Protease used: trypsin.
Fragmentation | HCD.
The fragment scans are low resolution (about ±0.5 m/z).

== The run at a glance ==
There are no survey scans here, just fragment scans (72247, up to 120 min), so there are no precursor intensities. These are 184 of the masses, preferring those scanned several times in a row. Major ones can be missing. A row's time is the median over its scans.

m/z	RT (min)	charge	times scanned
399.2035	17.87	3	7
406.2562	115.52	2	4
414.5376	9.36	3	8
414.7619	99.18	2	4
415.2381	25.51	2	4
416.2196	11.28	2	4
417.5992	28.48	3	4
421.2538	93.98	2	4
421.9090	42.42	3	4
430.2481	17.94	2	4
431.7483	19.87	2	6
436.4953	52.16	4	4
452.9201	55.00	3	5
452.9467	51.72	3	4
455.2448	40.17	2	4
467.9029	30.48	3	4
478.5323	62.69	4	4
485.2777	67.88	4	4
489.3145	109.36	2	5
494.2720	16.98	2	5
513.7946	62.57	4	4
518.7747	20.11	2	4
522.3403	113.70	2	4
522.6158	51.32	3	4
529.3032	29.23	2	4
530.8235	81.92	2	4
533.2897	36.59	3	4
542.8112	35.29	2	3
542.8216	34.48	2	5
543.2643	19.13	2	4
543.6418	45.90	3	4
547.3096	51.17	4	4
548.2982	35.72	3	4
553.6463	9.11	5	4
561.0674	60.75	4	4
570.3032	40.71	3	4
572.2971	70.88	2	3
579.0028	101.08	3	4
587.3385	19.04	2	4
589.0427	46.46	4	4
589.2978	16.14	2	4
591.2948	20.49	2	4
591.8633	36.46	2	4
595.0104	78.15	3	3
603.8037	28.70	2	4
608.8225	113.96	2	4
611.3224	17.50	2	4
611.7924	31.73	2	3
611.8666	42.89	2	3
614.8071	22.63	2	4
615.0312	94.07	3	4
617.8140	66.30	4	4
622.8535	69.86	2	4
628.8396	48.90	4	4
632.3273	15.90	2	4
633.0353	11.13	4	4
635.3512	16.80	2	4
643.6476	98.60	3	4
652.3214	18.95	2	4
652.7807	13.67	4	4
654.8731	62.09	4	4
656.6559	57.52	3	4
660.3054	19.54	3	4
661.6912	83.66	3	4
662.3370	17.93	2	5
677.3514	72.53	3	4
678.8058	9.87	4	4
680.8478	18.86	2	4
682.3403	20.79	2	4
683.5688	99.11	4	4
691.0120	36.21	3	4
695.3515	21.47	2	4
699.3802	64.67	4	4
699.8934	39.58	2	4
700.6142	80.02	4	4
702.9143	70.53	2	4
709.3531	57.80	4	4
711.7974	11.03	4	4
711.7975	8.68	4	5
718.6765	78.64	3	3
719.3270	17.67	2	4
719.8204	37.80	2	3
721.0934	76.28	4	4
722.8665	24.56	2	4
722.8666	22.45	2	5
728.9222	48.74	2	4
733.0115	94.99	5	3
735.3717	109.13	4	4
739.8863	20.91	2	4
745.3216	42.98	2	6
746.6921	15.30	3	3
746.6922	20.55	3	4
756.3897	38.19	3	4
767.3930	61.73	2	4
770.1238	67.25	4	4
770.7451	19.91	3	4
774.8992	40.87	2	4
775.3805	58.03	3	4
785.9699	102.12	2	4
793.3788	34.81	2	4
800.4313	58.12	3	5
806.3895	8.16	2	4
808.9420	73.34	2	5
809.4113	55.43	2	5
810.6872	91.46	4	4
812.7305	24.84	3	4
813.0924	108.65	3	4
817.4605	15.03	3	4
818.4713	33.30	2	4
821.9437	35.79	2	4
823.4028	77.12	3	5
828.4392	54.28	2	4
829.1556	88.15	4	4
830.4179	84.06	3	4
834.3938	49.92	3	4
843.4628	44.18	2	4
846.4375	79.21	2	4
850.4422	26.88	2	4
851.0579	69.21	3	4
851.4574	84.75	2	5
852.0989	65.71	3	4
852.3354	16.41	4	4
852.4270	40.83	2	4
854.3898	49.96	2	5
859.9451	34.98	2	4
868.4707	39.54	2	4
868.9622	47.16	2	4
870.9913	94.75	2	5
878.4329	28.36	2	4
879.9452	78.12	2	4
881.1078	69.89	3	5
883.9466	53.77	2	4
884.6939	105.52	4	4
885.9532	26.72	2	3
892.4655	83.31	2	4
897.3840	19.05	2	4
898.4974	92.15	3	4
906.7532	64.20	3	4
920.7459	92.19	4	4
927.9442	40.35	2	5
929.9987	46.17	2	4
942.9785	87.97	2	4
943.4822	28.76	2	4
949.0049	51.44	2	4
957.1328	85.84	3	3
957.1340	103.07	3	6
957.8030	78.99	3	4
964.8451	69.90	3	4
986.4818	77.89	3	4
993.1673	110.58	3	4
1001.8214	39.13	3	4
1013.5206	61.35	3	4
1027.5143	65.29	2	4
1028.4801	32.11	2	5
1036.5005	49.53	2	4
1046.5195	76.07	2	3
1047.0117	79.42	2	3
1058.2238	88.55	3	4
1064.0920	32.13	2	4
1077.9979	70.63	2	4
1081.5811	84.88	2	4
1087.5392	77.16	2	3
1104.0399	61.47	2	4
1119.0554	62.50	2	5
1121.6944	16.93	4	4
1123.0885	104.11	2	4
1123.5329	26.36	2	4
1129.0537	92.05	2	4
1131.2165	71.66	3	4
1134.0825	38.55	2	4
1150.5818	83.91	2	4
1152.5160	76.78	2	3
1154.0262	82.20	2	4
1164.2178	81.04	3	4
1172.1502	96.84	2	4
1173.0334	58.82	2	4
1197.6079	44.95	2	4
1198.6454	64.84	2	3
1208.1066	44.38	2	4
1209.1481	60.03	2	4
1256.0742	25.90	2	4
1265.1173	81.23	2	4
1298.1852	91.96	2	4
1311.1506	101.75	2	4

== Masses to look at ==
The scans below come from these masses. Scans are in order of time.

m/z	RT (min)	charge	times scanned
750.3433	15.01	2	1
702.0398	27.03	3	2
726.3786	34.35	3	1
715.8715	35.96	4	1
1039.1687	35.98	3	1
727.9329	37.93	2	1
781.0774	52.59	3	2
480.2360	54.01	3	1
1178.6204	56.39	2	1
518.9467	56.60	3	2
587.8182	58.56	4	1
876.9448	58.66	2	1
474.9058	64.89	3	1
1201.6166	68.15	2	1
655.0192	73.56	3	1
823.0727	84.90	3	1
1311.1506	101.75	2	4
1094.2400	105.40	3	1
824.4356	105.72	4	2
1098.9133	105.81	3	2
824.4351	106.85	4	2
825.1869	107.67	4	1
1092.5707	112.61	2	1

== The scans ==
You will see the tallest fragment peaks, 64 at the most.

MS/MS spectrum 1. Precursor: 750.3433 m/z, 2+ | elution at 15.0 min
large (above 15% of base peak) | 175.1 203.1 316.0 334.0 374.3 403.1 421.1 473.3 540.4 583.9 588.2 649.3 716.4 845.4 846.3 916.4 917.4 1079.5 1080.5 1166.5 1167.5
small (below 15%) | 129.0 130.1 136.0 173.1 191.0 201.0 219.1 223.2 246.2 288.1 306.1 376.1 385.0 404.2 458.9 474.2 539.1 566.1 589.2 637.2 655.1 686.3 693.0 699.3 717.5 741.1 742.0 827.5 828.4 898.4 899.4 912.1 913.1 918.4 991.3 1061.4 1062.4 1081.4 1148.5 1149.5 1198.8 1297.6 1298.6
Fragment assignments:
- y1, 175.1
- y2, 246.2
- y3, 374.3
- y4, 473.3
- y5, 588.2
- y6, 716.4
- y7, 845.4
- y8, 916.4
- y8^2, 458.9
- y9, 1079.5
- y9^2, 540.4
- y10, 1166.5
- y10^2, 583.9
- y11^2, 649.3
- y12^2, 693.0
- b2, 203.1
- b3, 334.0
- b4, 421.1
- b6, 655.1
- b8, 912.1
- y6-NH3, 699.3
- y7-H2O, 827.5
- y8-H2O, 898.4
- y8-NH3, 899.4
- y9-H2O, 1061.4
- y10-H2O, 1148.5
- y10-NH3, 1149.5
- b3-H2O, 316.0
- b4-H2O, 403.1
- b5-H2O, 566.1
- b6-H2O, 637.2
- a3, 306.1
- imm(Y), 136.0
- b4-H2O iso1, 404.2
- y4 iso1, 474.2
- y5 iso1, 589.2
- y6 iso1, 717.5
- y7 iso1, 846.3
- b8 iso1, 913.1
- y8 iso1, 917.4
- y9 iso1, 1080.5
- y10 iso1, 1167.5
Proposed sequence: DSMSYAEQDVKAR
Confidence: high

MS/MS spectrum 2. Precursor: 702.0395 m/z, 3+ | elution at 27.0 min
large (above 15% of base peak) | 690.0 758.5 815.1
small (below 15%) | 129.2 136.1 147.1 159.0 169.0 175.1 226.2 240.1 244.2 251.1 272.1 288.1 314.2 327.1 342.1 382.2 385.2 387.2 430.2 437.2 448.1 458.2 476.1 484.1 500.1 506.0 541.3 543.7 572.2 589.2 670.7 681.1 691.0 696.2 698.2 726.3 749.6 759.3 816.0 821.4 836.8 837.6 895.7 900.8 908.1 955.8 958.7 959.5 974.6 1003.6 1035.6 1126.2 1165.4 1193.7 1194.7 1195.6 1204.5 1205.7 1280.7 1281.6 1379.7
Fragment assignments:
- y1, 175.1
- y8, 895.7
- y13^2, 690.0
- y14^2, 758.5
- y14^3, 506.0
- y15^2, 815.1
- y15^3, 543.7
- y16^2, 908.1
- y17^2, 958.7
- b4, 476.1
- b5, 589.2
- b6, 726.3
- b12, 1280.7
- b13, 1379.7
- y14-H2O^2, 749.6
- b3-H2O, 272.1
- b4-H2O, 458.2
- precursor-H2O^3, 696.2
- imm(W), 159.0
Proposed sequence: STTWLHPVTGEAVVTGHRR
Confidence: high

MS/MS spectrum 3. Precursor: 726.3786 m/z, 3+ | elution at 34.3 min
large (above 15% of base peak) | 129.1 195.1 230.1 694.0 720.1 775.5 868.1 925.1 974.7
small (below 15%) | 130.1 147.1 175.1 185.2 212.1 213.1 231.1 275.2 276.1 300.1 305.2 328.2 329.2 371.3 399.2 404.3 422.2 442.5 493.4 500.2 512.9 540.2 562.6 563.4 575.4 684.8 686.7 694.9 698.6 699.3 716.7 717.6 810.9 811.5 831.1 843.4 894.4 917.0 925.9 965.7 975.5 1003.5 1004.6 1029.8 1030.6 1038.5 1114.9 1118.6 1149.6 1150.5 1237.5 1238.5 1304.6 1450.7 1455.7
Fragment assignments:
- y1, 147.1
- y2, 275.2
- y3, 422.2
- y4, 493.4
- y9, 1149.6
- y9^2, 575.4
- y12, 1450.7
- y13^2, 775.5
- y14^2, 810.9
- y15^2, 868.1
- y16^2, 925.1
- y17^2, 974.7
- y18^2, 1038.5
- b2, 230.1
- b3, 329.2
- b15^2, 843.4
- y1-H2O, 129.1
- y3-H2O, 404.3
- y8-NH3, 1003.5
- y17-H2O^2, 965.7
- b2-H2O, 212.1
- b5-NH3, 540.2
- y9 iso1, 1150.5
Proposed sequence: TQVNNAVSVDEK[Acetyl]DIEAFKK
Confidence: fairly high

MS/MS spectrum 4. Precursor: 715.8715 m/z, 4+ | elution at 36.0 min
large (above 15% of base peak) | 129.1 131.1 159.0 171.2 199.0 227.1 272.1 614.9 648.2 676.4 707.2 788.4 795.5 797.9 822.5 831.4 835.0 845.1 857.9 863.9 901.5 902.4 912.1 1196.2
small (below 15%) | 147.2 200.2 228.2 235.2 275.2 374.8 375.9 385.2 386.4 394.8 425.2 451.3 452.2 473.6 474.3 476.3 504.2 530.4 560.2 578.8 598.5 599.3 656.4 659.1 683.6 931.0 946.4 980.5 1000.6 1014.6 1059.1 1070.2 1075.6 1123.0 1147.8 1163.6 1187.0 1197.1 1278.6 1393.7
Fragment assignments:
- y1, 147.2
- y2, 275.2
- y4, 474.3
- y7, 788.4
- y7^2, 394.8
- y8, 901.5
- y8^2, 451.3
- y9, 1000.6
- y10, 1163.6
- y11, 1278.6
- y12, 1393.7
- y14^2, 822.5
- y17^2, 1014.6
- y19^2, 1147.8
- y20^2, 1196.2
- y20^3, 797.9
- y22^3, 863.9
- b2, 159.0
- b3, 272.1
- b9, 946.4
- b16^2, 931.0
- b17^2, 980.5
- y1-H2O, 129.1
- y18-H2O^2, 1070.2
- y20-H2O^2, 1187.0
- y22-H2O^3, 857.9
- a2, 131.1
- a7, 676.4
- a10, 1075.6
- y8 iso1, 902.4
Proposed sequence: SALPTPHEIR[Deamidated]NHLDDYVIGQEQAKK
Confidence: medium
Competing matches: SALPTPHEIRN[Deamidated]HLDDYVIGQEQAKK - very low

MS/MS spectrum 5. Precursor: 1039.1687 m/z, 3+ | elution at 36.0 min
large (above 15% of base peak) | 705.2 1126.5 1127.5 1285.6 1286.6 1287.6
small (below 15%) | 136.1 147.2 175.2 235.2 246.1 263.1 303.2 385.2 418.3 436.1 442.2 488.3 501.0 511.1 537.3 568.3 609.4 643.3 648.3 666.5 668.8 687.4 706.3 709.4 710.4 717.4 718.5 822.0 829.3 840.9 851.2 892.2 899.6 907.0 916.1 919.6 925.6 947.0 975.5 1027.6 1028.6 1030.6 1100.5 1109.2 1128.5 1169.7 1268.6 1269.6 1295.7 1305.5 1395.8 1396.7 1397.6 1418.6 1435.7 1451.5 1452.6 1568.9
Fragment assignments: none
Proposed sequence: no confident match

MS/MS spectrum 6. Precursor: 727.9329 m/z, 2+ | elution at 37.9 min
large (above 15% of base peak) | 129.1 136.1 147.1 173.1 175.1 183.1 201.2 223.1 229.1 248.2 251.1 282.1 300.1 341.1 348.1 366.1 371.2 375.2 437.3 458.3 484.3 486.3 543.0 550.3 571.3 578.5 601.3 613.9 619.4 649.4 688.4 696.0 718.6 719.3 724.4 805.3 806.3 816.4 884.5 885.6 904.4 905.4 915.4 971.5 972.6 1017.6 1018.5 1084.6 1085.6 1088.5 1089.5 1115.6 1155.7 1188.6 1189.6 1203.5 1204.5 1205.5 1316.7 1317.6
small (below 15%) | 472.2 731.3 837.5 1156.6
Fragment assignments:
- y1, 147.1
- y2, 248.2
- y5, 571.3
- y8, 884.5
- y9, 971.5
- y9^2, 486.3
- y10, 1084.6
- y10^2, 543.0
- y11, 1155.7
- y11^2, 578.5
- y12^2, 613.9
- b2, 229.1
- b3, 300.1
- b4, 371.2
- b5, 484.3
- y1-H2O, 129.1
- b3-H2O, 282.1
- b12-H2O, 1189.6
- a2, 201.2
- y8 iso1, 885.6
- y9 iso1, 972.6
- y10 iso1, 1085.6
- y11 iso1, 1156.6
Proposed sequence: DLAAISGQKPLITK
Confidence: high

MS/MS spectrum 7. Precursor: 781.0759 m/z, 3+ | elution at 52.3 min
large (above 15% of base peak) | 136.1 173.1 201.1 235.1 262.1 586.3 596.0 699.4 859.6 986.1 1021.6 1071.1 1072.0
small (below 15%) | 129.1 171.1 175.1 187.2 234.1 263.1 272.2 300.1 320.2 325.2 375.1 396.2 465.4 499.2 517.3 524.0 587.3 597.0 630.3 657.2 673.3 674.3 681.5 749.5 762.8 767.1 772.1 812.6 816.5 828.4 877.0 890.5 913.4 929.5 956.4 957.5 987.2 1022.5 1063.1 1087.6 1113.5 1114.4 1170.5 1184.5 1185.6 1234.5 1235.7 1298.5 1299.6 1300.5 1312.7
Fragment assignments:
- y1, 175.1
- y4, 499.2
- y5, 586.3
- y6, 699.4
- y7, 828.4
- y8, 956.4
- y10, 1184.5
- y11, 1312.7
- y13^2, 767.1
- y15^2, 859.6
- y18^2, 986.1
- y19^2, 1021.6
- y20^2, 1071.1
- b2, 201.1
- b3, 300.1
- a2, 173.1
- a3, 272.2
- b18-NH3^2 or b18-H2O^2, 913.4
- imm(Y), 136.1
- y5 iso1, 587.3
- y8 iso1, 957.5
- y10 iso1, 1185.6
Proposed sequence: TVVAD[Dehydrated]GVGQGYKEVQEISPNLR
Confidence: fairly high

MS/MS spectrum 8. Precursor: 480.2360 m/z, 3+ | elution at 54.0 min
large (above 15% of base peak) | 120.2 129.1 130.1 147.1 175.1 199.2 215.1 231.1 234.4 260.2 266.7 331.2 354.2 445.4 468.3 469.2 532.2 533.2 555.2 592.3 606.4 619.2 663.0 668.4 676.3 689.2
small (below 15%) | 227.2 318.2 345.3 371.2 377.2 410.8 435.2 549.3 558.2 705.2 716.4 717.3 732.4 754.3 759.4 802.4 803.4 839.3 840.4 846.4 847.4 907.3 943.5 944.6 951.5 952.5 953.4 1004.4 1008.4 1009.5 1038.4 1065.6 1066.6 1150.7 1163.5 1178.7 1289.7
Fragment assignments:
- y3, 435.2
- y4, 532.2
- y4^2, 266.7
- y5, 619.2
- y6, 732.4
- y9^2, 555.2
- b2, 331.2
- b4, 592.3
- b5^2, 354.2
- b6^2, 410.8
- b7, 907.3
- b8, 1004.4
- b5-H2O, 689.2
- b5-H2O^2, 345.3
- b6-H2O, 802.4
- a1, 147.1
- y1 or b1, 175.1
- b3 or b7-H2O^2, 445.4
- imm(F), 120.2
- y4 iso1, 533.2
Proposed sequence: [Carbamyl]-MRNFDLSPLM[Oxidation]R
Confidence: fairly high

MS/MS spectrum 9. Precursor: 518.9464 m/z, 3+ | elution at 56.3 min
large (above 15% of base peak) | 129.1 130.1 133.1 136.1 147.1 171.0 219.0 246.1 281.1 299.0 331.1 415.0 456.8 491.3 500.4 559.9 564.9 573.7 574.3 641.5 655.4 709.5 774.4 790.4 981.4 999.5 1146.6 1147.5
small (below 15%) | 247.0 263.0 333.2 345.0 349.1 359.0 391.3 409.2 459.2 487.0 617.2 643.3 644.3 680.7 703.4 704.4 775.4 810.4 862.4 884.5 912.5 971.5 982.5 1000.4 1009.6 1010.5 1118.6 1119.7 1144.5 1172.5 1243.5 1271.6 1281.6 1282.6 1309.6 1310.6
Fragment assignments:
- y1, 147.1
- y2, 246.1
- y3, 409.2
- y5, 643.3
- y6, 774.4
- y11^2, 680.7
- y12^2, 709.5
- b8, 912.5
- b8^2, 456.8
- b9, 999.5
- b9^2, 500.4
- b10, 1146.6
- b10^2, 573.7
- b11, 1309.6
- b11^2, 655.4
- y1-H2O, 129.1
- y1-NH3, 130.1
- b6-NH3, 617.2
- b9-H2O, 981.4
- b9-H2O^2, 491.3
- b10-H2O^2, 564.9
- b7^2 or y3-H2O, 391.3
- imm(Y), 136.1
- b9-H2O iso1, 982.5
- b9 iso1, 1000.4
- b10 iso1, 1147.5
- b11 iso1, 1310.6
Proposed sequence: HGIRLGFMSFYVK
Confidence: high

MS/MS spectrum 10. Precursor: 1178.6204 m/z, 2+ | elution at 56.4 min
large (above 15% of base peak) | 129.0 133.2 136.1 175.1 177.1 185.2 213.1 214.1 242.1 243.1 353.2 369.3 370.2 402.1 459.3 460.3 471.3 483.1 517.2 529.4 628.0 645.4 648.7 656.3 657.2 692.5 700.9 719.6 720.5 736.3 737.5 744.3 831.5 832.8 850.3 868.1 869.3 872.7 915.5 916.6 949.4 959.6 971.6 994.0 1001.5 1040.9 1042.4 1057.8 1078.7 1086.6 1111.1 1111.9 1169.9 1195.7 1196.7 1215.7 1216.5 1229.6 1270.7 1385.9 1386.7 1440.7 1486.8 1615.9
Fragment assignments:
- y1, 175.1
- y3, 402.1
- y4, 517.2
- y5, 645.4
- y8, 1001.5
- y10, 1215.7
- y12, 1385.9
- y13, 1486.8
- y14, 1615.9
- y17^2, 994.0
- b2, 242.1
- b3, 370.2
- b4, 483.1
- b3-NH3, 353.2
- a2, 214.1
- y6 or y13^2, 744.3
- y7 or y15^2, 872.7
- precursor-H2O^2, 1169.9
- y10 iso1, 1216.5
- y12 iso1, 1386.7
Proposed sequence: LQQIEEETGLTIEQVKDINR
Confidence: high

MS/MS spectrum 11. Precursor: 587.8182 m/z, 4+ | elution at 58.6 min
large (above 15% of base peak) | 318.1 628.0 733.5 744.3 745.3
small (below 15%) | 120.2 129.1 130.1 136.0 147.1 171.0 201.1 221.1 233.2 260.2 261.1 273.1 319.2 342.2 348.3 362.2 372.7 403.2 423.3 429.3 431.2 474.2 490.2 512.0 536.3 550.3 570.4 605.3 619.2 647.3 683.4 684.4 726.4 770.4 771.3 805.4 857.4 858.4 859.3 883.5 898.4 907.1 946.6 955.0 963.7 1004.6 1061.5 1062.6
Fragment assignments:
- y1, 147.1
- y2, 260.2
- y3, 423.3
- y4, 536.3
- y5, 683.4
- y6, 770.4
- y7, 883.5
- y16^2, 946.6
- b10^2, 628.0
- b12^2, 733.5
- b15^2, 907.1
- y1-H2O, 129.1
- y1-NH3, 130.1
- a2, 273.1
- a3, 429.3
- imm(F), 120.2
- imm(Y), 136.0
- y6 iso1, 771.3
Proposed sequence: HYRDLLREGNPNLSFIYLK
Confidence: high

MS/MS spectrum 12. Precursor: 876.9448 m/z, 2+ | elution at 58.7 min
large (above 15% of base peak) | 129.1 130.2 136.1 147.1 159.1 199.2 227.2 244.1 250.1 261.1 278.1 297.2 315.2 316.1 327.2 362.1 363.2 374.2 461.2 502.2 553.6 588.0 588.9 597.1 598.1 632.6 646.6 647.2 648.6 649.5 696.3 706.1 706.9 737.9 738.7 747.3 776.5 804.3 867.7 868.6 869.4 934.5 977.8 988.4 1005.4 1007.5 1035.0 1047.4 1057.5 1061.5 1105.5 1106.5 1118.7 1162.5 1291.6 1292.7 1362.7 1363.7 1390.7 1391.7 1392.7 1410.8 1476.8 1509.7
Fragment assignments:
- y1, 147.1
- y6, 647.2
- y7, 776.5
- y9, 1061.5
- y10, 1162.5
- y12, 1410.8
- y12^2, 706.1
- y13, 1509.7
- b3, 244.1
- b10, 1106.5
- y1-H2O, 129.1
- y5-NH3, 502.2
- y11-H2O, 1291.6
- precursor-H2O^2, 867.7
Proposed sequence: EGGVTFTWVEKDISGK
Confidence: medium

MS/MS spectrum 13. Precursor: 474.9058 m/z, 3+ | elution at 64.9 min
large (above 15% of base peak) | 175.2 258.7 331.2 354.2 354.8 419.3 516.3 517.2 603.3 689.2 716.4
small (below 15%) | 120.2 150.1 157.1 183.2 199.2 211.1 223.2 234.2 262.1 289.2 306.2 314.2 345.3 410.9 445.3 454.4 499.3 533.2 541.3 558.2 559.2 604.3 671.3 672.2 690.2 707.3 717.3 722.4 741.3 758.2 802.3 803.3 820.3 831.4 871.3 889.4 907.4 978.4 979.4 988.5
Compared with scan 8, this peptide measures about 15.99 Da lighter. Recurring here: that scan's b2, b5^2, b6^2 and b7. Moved by the same mass, divided by the ion's charge: scan 8's y3 to 419.3, y4 to 516.3, y4^2 to 258.7, y5 to 603.3, y6 to 716.4.
Fragment assignments:
- y1, 175.2
- y2, 306.2
- y3, 419.3
- y4, 516.3
- y4^2, 258.7
- y5, 603.3
- y6, 716.4
- y7, 831.4
- y8, 978.4
- b2, 331.2
- b3^2, 223.2
- b5, 707.3
- b5^2, 354.2
- b6, 820.3
- b6^2, 410.9
- b7, 907.4
- b7^2, 454.4
- b9^2, 559.2
- y1-H2O, 157.1
- y2-NH3, 289.2
- y4-NH3, 499.3
- b2-NH3, 314.2
- b5-H2O, 689.2
- b5-H2O^2, 345.3
- b6-H2O, 802.3
- b7-H2O, 889.4
- b3 or b7-H2O^2, 445.3
- imm(F), 120.2
- y4 iso1, 517.2
- y5 iso1, 604.3
- b5-H2O iso1, 690.2
- y6 iso1, 717.3
- b6-H2O iso1, 803.3
- y8 iso1, 979.4
Proposed sequence: [Carbamyl]-MRNFDLSPLMR
Confidence: fairly high

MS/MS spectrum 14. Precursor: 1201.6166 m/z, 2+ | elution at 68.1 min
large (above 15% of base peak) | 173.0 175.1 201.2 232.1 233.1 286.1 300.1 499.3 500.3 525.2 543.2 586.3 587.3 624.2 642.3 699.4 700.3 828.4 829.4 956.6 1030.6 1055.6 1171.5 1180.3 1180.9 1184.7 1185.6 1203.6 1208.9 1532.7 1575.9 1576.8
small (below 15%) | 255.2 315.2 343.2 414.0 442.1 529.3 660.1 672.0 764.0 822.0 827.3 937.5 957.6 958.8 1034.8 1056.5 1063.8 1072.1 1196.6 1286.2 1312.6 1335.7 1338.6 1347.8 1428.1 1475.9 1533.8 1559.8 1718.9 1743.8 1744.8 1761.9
Relative to scan 7, this peptide measures about 61.01 Da heavier. Recurring here: scan 7's b2, b3, y1, y4, y5, y7, y8 and y10.
Fragment assignments:
- y1, 175.1
- y4, 499.3
- y5, 586.3
- y7, 828.4
- y8, 956.6
- y9, 1055.6
- y10, 1184.7
- y13, 1575.9
- b2, 201.2
- b3, 300.1
- b6, 543.2
- b7, 642.3
- b9, 827.3
- b13, 1347.8
- y11-NH3, 1338.6
- y15-NH3, 1743.8
- b6-H2O, 525.2
- b7-H2O, 624.2
- b11-NH3, 1030.6
- a2, 173.0
- a4, 343.2
- y6 or b8, 699.4
- y4 iso1, 500.3
- y5 iso1, 587.3
- y8 iso1, 957.6
- y9 iso1, 1056.5
- y10 iso1, 1185.6
- y13 iso1, 1576.8
- y15-NH3 iso1, 1744.8
Proposed sequence: TVVADGVGQGYK[Carbamyl]EVQEISPNLR
Confidence: medium

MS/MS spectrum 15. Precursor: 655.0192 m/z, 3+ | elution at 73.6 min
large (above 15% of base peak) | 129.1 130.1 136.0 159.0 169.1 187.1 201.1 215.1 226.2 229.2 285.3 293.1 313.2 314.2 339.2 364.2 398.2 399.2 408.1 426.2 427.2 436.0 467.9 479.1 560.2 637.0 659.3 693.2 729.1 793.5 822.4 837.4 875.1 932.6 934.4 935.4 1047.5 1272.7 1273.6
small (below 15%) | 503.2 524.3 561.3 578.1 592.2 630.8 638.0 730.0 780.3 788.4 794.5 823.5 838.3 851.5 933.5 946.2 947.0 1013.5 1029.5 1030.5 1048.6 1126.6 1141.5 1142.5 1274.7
Fragment assignments: none
Proposed sequence: unknown

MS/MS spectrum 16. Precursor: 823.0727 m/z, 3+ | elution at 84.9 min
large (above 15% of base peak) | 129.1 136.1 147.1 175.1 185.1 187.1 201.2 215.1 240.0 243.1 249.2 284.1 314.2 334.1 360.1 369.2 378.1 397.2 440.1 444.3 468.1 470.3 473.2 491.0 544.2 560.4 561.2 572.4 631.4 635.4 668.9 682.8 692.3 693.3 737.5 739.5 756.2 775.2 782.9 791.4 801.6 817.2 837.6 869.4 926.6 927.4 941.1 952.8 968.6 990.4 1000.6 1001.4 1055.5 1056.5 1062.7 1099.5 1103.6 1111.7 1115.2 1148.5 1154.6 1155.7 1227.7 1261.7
Fragment assignments:
- y1, 175.1
- y3^2, 187.1
- y4, 470.3
- y7, 775.2
- y9, 990.4
- y10, 1103.6
- y13^2, 756.2
- y15^2, 869.4
- y17^2, 1000.6
- b2, 240.0
- b3, 369.2
- b4, 468.1
- b10, 1227.7
- b11^2, 682.8
- b12^2, 739.5
- b13^2, 782.9
- a4, 440.1
- precursor-H2O^3, 817.2
Proposed sequence: [Gln->pyro-Glu]-QQEVFDLIRDHISQTGM[Oxidation]PPTR
Confidence: high

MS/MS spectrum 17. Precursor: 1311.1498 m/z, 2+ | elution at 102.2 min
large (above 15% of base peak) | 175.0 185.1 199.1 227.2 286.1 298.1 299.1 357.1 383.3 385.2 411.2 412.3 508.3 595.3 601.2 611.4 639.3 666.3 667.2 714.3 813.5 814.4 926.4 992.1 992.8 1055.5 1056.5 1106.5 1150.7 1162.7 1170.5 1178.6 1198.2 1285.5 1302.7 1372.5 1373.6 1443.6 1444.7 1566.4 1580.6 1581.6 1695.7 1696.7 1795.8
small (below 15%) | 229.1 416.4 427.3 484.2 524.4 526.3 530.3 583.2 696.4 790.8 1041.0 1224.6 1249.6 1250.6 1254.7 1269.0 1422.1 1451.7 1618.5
Fragment assignments:
- y1, 175.0
- y4, 508.3
- y5, 595.3
- y6, 666.3
- y7, 813.5
- y9, 1055.5
- y10, 1170.5
- y11, 1285.5
- y12, 1372.5
- y13, 1443.6
- y14, 1580.6
- y14^2, 790.8
- y18^2, 992.1
- y21^2, 1162.7
- y22^2, 1198.2
- y23^2, 1254.7
- b2, 227.2
- b3, 298.1
- b4, 411.2
- b5, 524.4
- b6, 639.3
- b7, 696.4
- b11, 1178.6
- b12, 1249.6
- b14, 1451.7
- a2, 199.1
- a4, 383.3
- a6, 611.4
- y8 or b9, 926.4
- y15 or b16, 1695.7
- b4 iso1, 412.3
- y7 iso1, 814.4
- y12 iso1, 1373.6
- y13 iso1, 1444.7
- y14 iso1, 1581.6
Proposed sequence: ILALIDGMVDHASDDELFASGYLR
Confidence: high

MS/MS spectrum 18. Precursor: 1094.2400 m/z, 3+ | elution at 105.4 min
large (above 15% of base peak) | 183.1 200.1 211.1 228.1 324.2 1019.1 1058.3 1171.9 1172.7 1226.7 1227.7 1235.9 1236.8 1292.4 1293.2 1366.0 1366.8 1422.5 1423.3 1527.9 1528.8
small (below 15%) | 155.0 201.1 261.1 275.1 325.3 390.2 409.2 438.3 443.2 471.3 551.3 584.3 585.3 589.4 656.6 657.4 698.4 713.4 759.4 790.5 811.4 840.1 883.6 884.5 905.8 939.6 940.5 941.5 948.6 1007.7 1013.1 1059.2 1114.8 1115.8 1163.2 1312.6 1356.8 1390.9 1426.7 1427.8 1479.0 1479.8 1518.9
Fragment assignments:
- y3, 275.1
- y4, 390.2
- y6, 589.4
- y8, 759.4
- y15^2, 790.5
- y16^2, 840.1
- y17^2, 905.8
- y19^2, 1007.7
- y20^2, 1058.3
- y21^2, 1114.8
- y22^2, 1171.9
- y23^2, 1235.9
- y24^2, 1292.4
- y25^2, 1366.0
- y26^2, 1422.5
- y27^2, 1479.0
- b2, 228.1
- b4, 438.3
- b5, 551.3
- b6, 698.4
- b8, 939.6
- y23-H2O^2, 1226.7
- y25-H2O^2, 1356.8
- b2-NH3, 211.1
- a2 or y2-H2O, 200.1
Proposed sequence: NIPLLFLQNITGFMVGRDYEAEGIAKDGAK
Confidence: high

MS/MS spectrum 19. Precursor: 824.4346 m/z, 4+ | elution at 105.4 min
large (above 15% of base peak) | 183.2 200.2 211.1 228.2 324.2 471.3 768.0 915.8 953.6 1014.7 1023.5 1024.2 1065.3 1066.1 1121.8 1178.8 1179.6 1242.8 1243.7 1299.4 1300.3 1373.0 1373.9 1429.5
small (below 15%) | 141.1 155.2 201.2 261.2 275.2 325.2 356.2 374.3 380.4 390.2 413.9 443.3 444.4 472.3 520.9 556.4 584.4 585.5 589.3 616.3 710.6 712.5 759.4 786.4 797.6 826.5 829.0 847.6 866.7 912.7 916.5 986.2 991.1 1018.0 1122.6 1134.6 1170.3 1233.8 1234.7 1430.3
Fragment assignments:
- y3, 275.2
- y4, 390.2
- y6, 589.3
- y8, 759.4
- y8^2, 380.4
- y15^2, 797.6
- y17^2, 912.7
- y18^2, 986.2
- y19^2, 1014.7
- y20^2, 1065.3
- y20^3, 710.6
- y21^2, 1121.8
- y22^2, 1178.8
- y22^3, 786.4
- y23^2, 1242.8
- y23^3, 829.0
- y24^2, 1299.4
- y24^3, 866.7
- y25^2, 1373.0
- y25^3, 915.8
- y26^2, 1429.5
- y27^3, 991.1
- y28^3, 1023.5
- b2, 228.2
- y12-NH3, 1234.7
- b2-NH3, 211.1
- a2 or y2-H2O, 200.2
Proposed sequence: NIPLLFLQNITGFMVGRD[Methyl]YEAEGIAKDGAK
Confidence: very low
Competing matches: NIPLLFLQNITGFMVGRDYE[Methyl]AEGIAKDGAK - very low; NIPLLFLQNITGFMVGR[Methyl]DYEAEGIAKDGAK - very low; NIPLLFLQNITGFMVGRDYEAE[Methyl]GIAKDGAK - very low

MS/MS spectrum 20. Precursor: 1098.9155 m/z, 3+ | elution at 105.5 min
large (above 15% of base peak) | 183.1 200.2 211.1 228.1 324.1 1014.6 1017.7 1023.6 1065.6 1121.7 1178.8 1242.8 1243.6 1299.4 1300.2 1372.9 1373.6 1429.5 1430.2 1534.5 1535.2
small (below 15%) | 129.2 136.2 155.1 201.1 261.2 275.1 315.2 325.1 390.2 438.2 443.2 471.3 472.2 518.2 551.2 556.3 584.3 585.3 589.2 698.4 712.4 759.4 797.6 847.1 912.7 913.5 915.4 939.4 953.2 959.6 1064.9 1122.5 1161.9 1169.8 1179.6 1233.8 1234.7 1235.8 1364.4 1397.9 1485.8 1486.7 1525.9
Fragment assignments:
- y3, 275.1
- y4, 390.2
- y5, 518.2
- y6, 589.2
- y8, 759.4
- y10, 959.6
- y15^2, 797.6
- y16^2, 847.1
- y17^2, 912.7
- y19^2, 1014.6
- y20^2, 1064.9
- y21^2, 1121.7
- y22^2, 1178.8
- y23^2, 1242.8
- y24^2, 1299.4
- y25^2, 1372.9
- y26^2, 1429.5
- y26^3, 953.2
- y27^2, 1485.8
- y28^2, 1534.5
- y28^3, 1023.6
- b2, 228.1
- b4, 438.2
- b5, 551.2
- b6, 698.4
- b8, 939.4
- y12-NH3, 1234.7
- y22-H2O^2, 1169.8
- b2-NH3, 211.1
- a2 or y2-H2O, 200.2
- imm(Y), 136.2
- y12-NH3 iso1, 1235.8
Proposed sequence: NIPLLFLQNITGFMVGRD[Methyl]YEAEGIAKDGAK
Confidence: low
Competing matches: NIPLLFLQNITGFMVGR[Methyl]DYEAEGIAKDGAK - very low; NIPLLFLQNITGFMVGRDYE[Methyl]AEGIAKDGAK - very low

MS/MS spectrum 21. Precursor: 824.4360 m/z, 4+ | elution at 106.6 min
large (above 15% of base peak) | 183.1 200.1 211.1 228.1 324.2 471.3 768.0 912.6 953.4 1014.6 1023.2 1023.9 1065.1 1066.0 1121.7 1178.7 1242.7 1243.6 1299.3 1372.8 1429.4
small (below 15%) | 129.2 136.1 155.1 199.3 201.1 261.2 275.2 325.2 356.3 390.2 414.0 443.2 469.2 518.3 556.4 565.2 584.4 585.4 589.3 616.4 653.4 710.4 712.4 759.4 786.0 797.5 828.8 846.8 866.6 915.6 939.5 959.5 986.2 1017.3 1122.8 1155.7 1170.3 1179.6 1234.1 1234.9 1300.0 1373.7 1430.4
Fragment assignments:
- y3, 275.2
- y4, 390.2
- y5, 518.3
- y6, 589.3
- y8, 759.4
- y10, 959.5
- y15^2, 797.5
- y16^2, 846.8
- y16^3, 565.2
- y17^2, 912.6
- y18^2, 986.2
- y19^2, 1014.6
- y20^2, 1065.1
- y20^3, 710.4
- y21^2, 1121.7
- y22^2, 1178.7
- y23^2, 1242.7
- y23^3, 828.8
- y24^2, 1299.3
- y24^3, 866.6
- y25^2, 1372.8
- y25^3, 915.6
- y26^2, 1429.4
- y26^3, 953.4
- b2, 228.1
- b8, 939.5
- y1-H2O, 129.2
- b2-NH3, 211.1
- a2 or y2-H2O, 200.1
- y23-NH3^2 or y23-H2O^2, 1234.1
- imm(Y), 136.1
Proposed sequence: NIPLLFLQNITGFMVGRD[Methyl]YEAEGIAKDGAK
Confidence: low
Competing matches: NIPLLFLQNITGFMVGRDYE[Methyl]AEGIAKDGAK - very low; NIPLLFLQNITGFMVGR[Methyl]DYEAEGIAKDGAK - very low; NIPLLFLQNITGFMVGRDYEAE[Methyl]GIAKDGAK - very low

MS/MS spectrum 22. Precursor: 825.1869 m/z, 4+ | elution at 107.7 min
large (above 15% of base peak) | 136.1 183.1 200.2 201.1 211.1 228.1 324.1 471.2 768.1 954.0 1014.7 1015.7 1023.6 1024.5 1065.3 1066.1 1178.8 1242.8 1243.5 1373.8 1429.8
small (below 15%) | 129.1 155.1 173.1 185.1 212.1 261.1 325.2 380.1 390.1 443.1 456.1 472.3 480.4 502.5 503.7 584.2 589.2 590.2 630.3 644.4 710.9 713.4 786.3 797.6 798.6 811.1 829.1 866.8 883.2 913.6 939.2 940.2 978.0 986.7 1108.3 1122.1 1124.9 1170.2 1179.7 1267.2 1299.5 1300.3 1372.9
Fragment assignments:
- y4, 390.1
- y6, 589.2
- y8^2, 380.1
- y10^2, 480.4
- y17^2, 913.6
- y23^2, 1243.5
- y24^2, 1300.3
- y25^2, 1373.8
- y26^3, 954.0
- b2, 228.1
- b18^2, 1023.6
- y1-H2O, 129.1
- y18-H2O^2, 978.0
- b2-NH3, 211.1
- b18-H2O^2, 1014.7
- a2 or y2-H2O, 200.2
- imm(Y), 136.1
Proposed sequence: NIPLLFLQNITGFM[Oxidation]VGRDYEAEGIAKDGAK picked at isotope +1
Confidence: fairly high

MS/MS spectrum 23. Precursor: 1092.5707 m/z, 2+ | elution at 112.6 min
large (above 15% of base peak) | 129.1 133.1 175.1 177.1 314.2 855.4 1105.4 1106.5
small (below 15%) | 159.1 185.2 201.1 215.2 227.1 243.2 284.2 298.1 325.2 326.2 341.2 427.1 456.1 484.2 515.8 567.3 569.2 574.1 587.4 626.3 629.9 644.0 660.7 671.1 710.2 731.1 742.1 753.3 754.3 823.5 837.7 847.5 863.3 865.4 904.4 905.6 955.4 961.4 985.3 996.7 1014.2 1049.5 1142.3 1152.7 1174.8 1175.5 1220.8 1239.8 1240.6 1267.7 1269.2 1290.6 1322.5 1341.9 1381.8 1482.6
Fragment assignments: none
Proposed sequence: no reliable match

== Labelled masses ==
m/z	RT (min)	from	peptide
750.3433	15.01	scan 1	DSMSYAEQDVKAR
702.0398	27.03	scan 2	STTWLHPVTGEAVVTGHRR
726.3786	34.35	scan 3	TQVNNAVSVDEK[Acetyl]DIEAFKK
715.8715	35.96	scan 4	SALPTPHEIR[Deamidated]NHLDDYVIGQEQAKK (site uncertain)
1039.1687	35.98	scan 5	unknown
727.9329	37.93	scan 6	DLAAISGQKPLITK
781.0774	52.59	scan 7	TVVAD[Dehydrated]GVGQGYKEVQEISPNLR
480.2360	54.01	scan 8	[Carbamyl]-MRNFDLSPLM[Oxidation]R
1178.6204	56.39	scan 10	LQQIEEETGLTIEQVKDINR
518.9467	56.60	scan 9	HGIRLGFMSFYVK
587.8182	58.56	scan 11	HYRDLLREGNPNLSFIYLK
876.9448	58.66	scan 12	EGGVTFTWVEKDISGK (uncertain)
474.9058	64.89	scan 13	[Carbamyl]-MRNFDLSPLMR
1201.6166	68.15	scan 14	TVVADGVGQGYK[Carbamyl]EVQEISPNLR (uncertain)
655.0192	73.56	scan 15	unknown
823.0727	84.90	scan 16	[Gln->pyro-Glu]-QQEVFDLIRDHISQTGM[Oxidation]PPTR
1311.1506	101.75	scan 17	ILALIDGMVDHASDDELFASGYLR
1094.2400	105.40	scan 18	NIPLLFLQNITGFMVGRDYEAEGIAKDGAK
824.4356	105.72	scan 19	NIPLLFLQNITGFMVGRD[Methyl]YEAEGIAKDGAK (site uncertain)
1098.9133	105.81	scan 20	NIPLLFLQNITGFMVGRD[Methyl]YEAEGIAKDGAK (site uncertain)
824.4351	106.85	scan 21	NIPLLFLQNITGFMVGRD[Methyl]YEAEGIAKDGAK (site uncertain)
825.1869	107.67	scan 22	NIPLLFLQNITGFM[Oxidation]VGRDYEAEGIAKDGAK picked at isotope +1
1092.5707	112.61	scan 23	unknown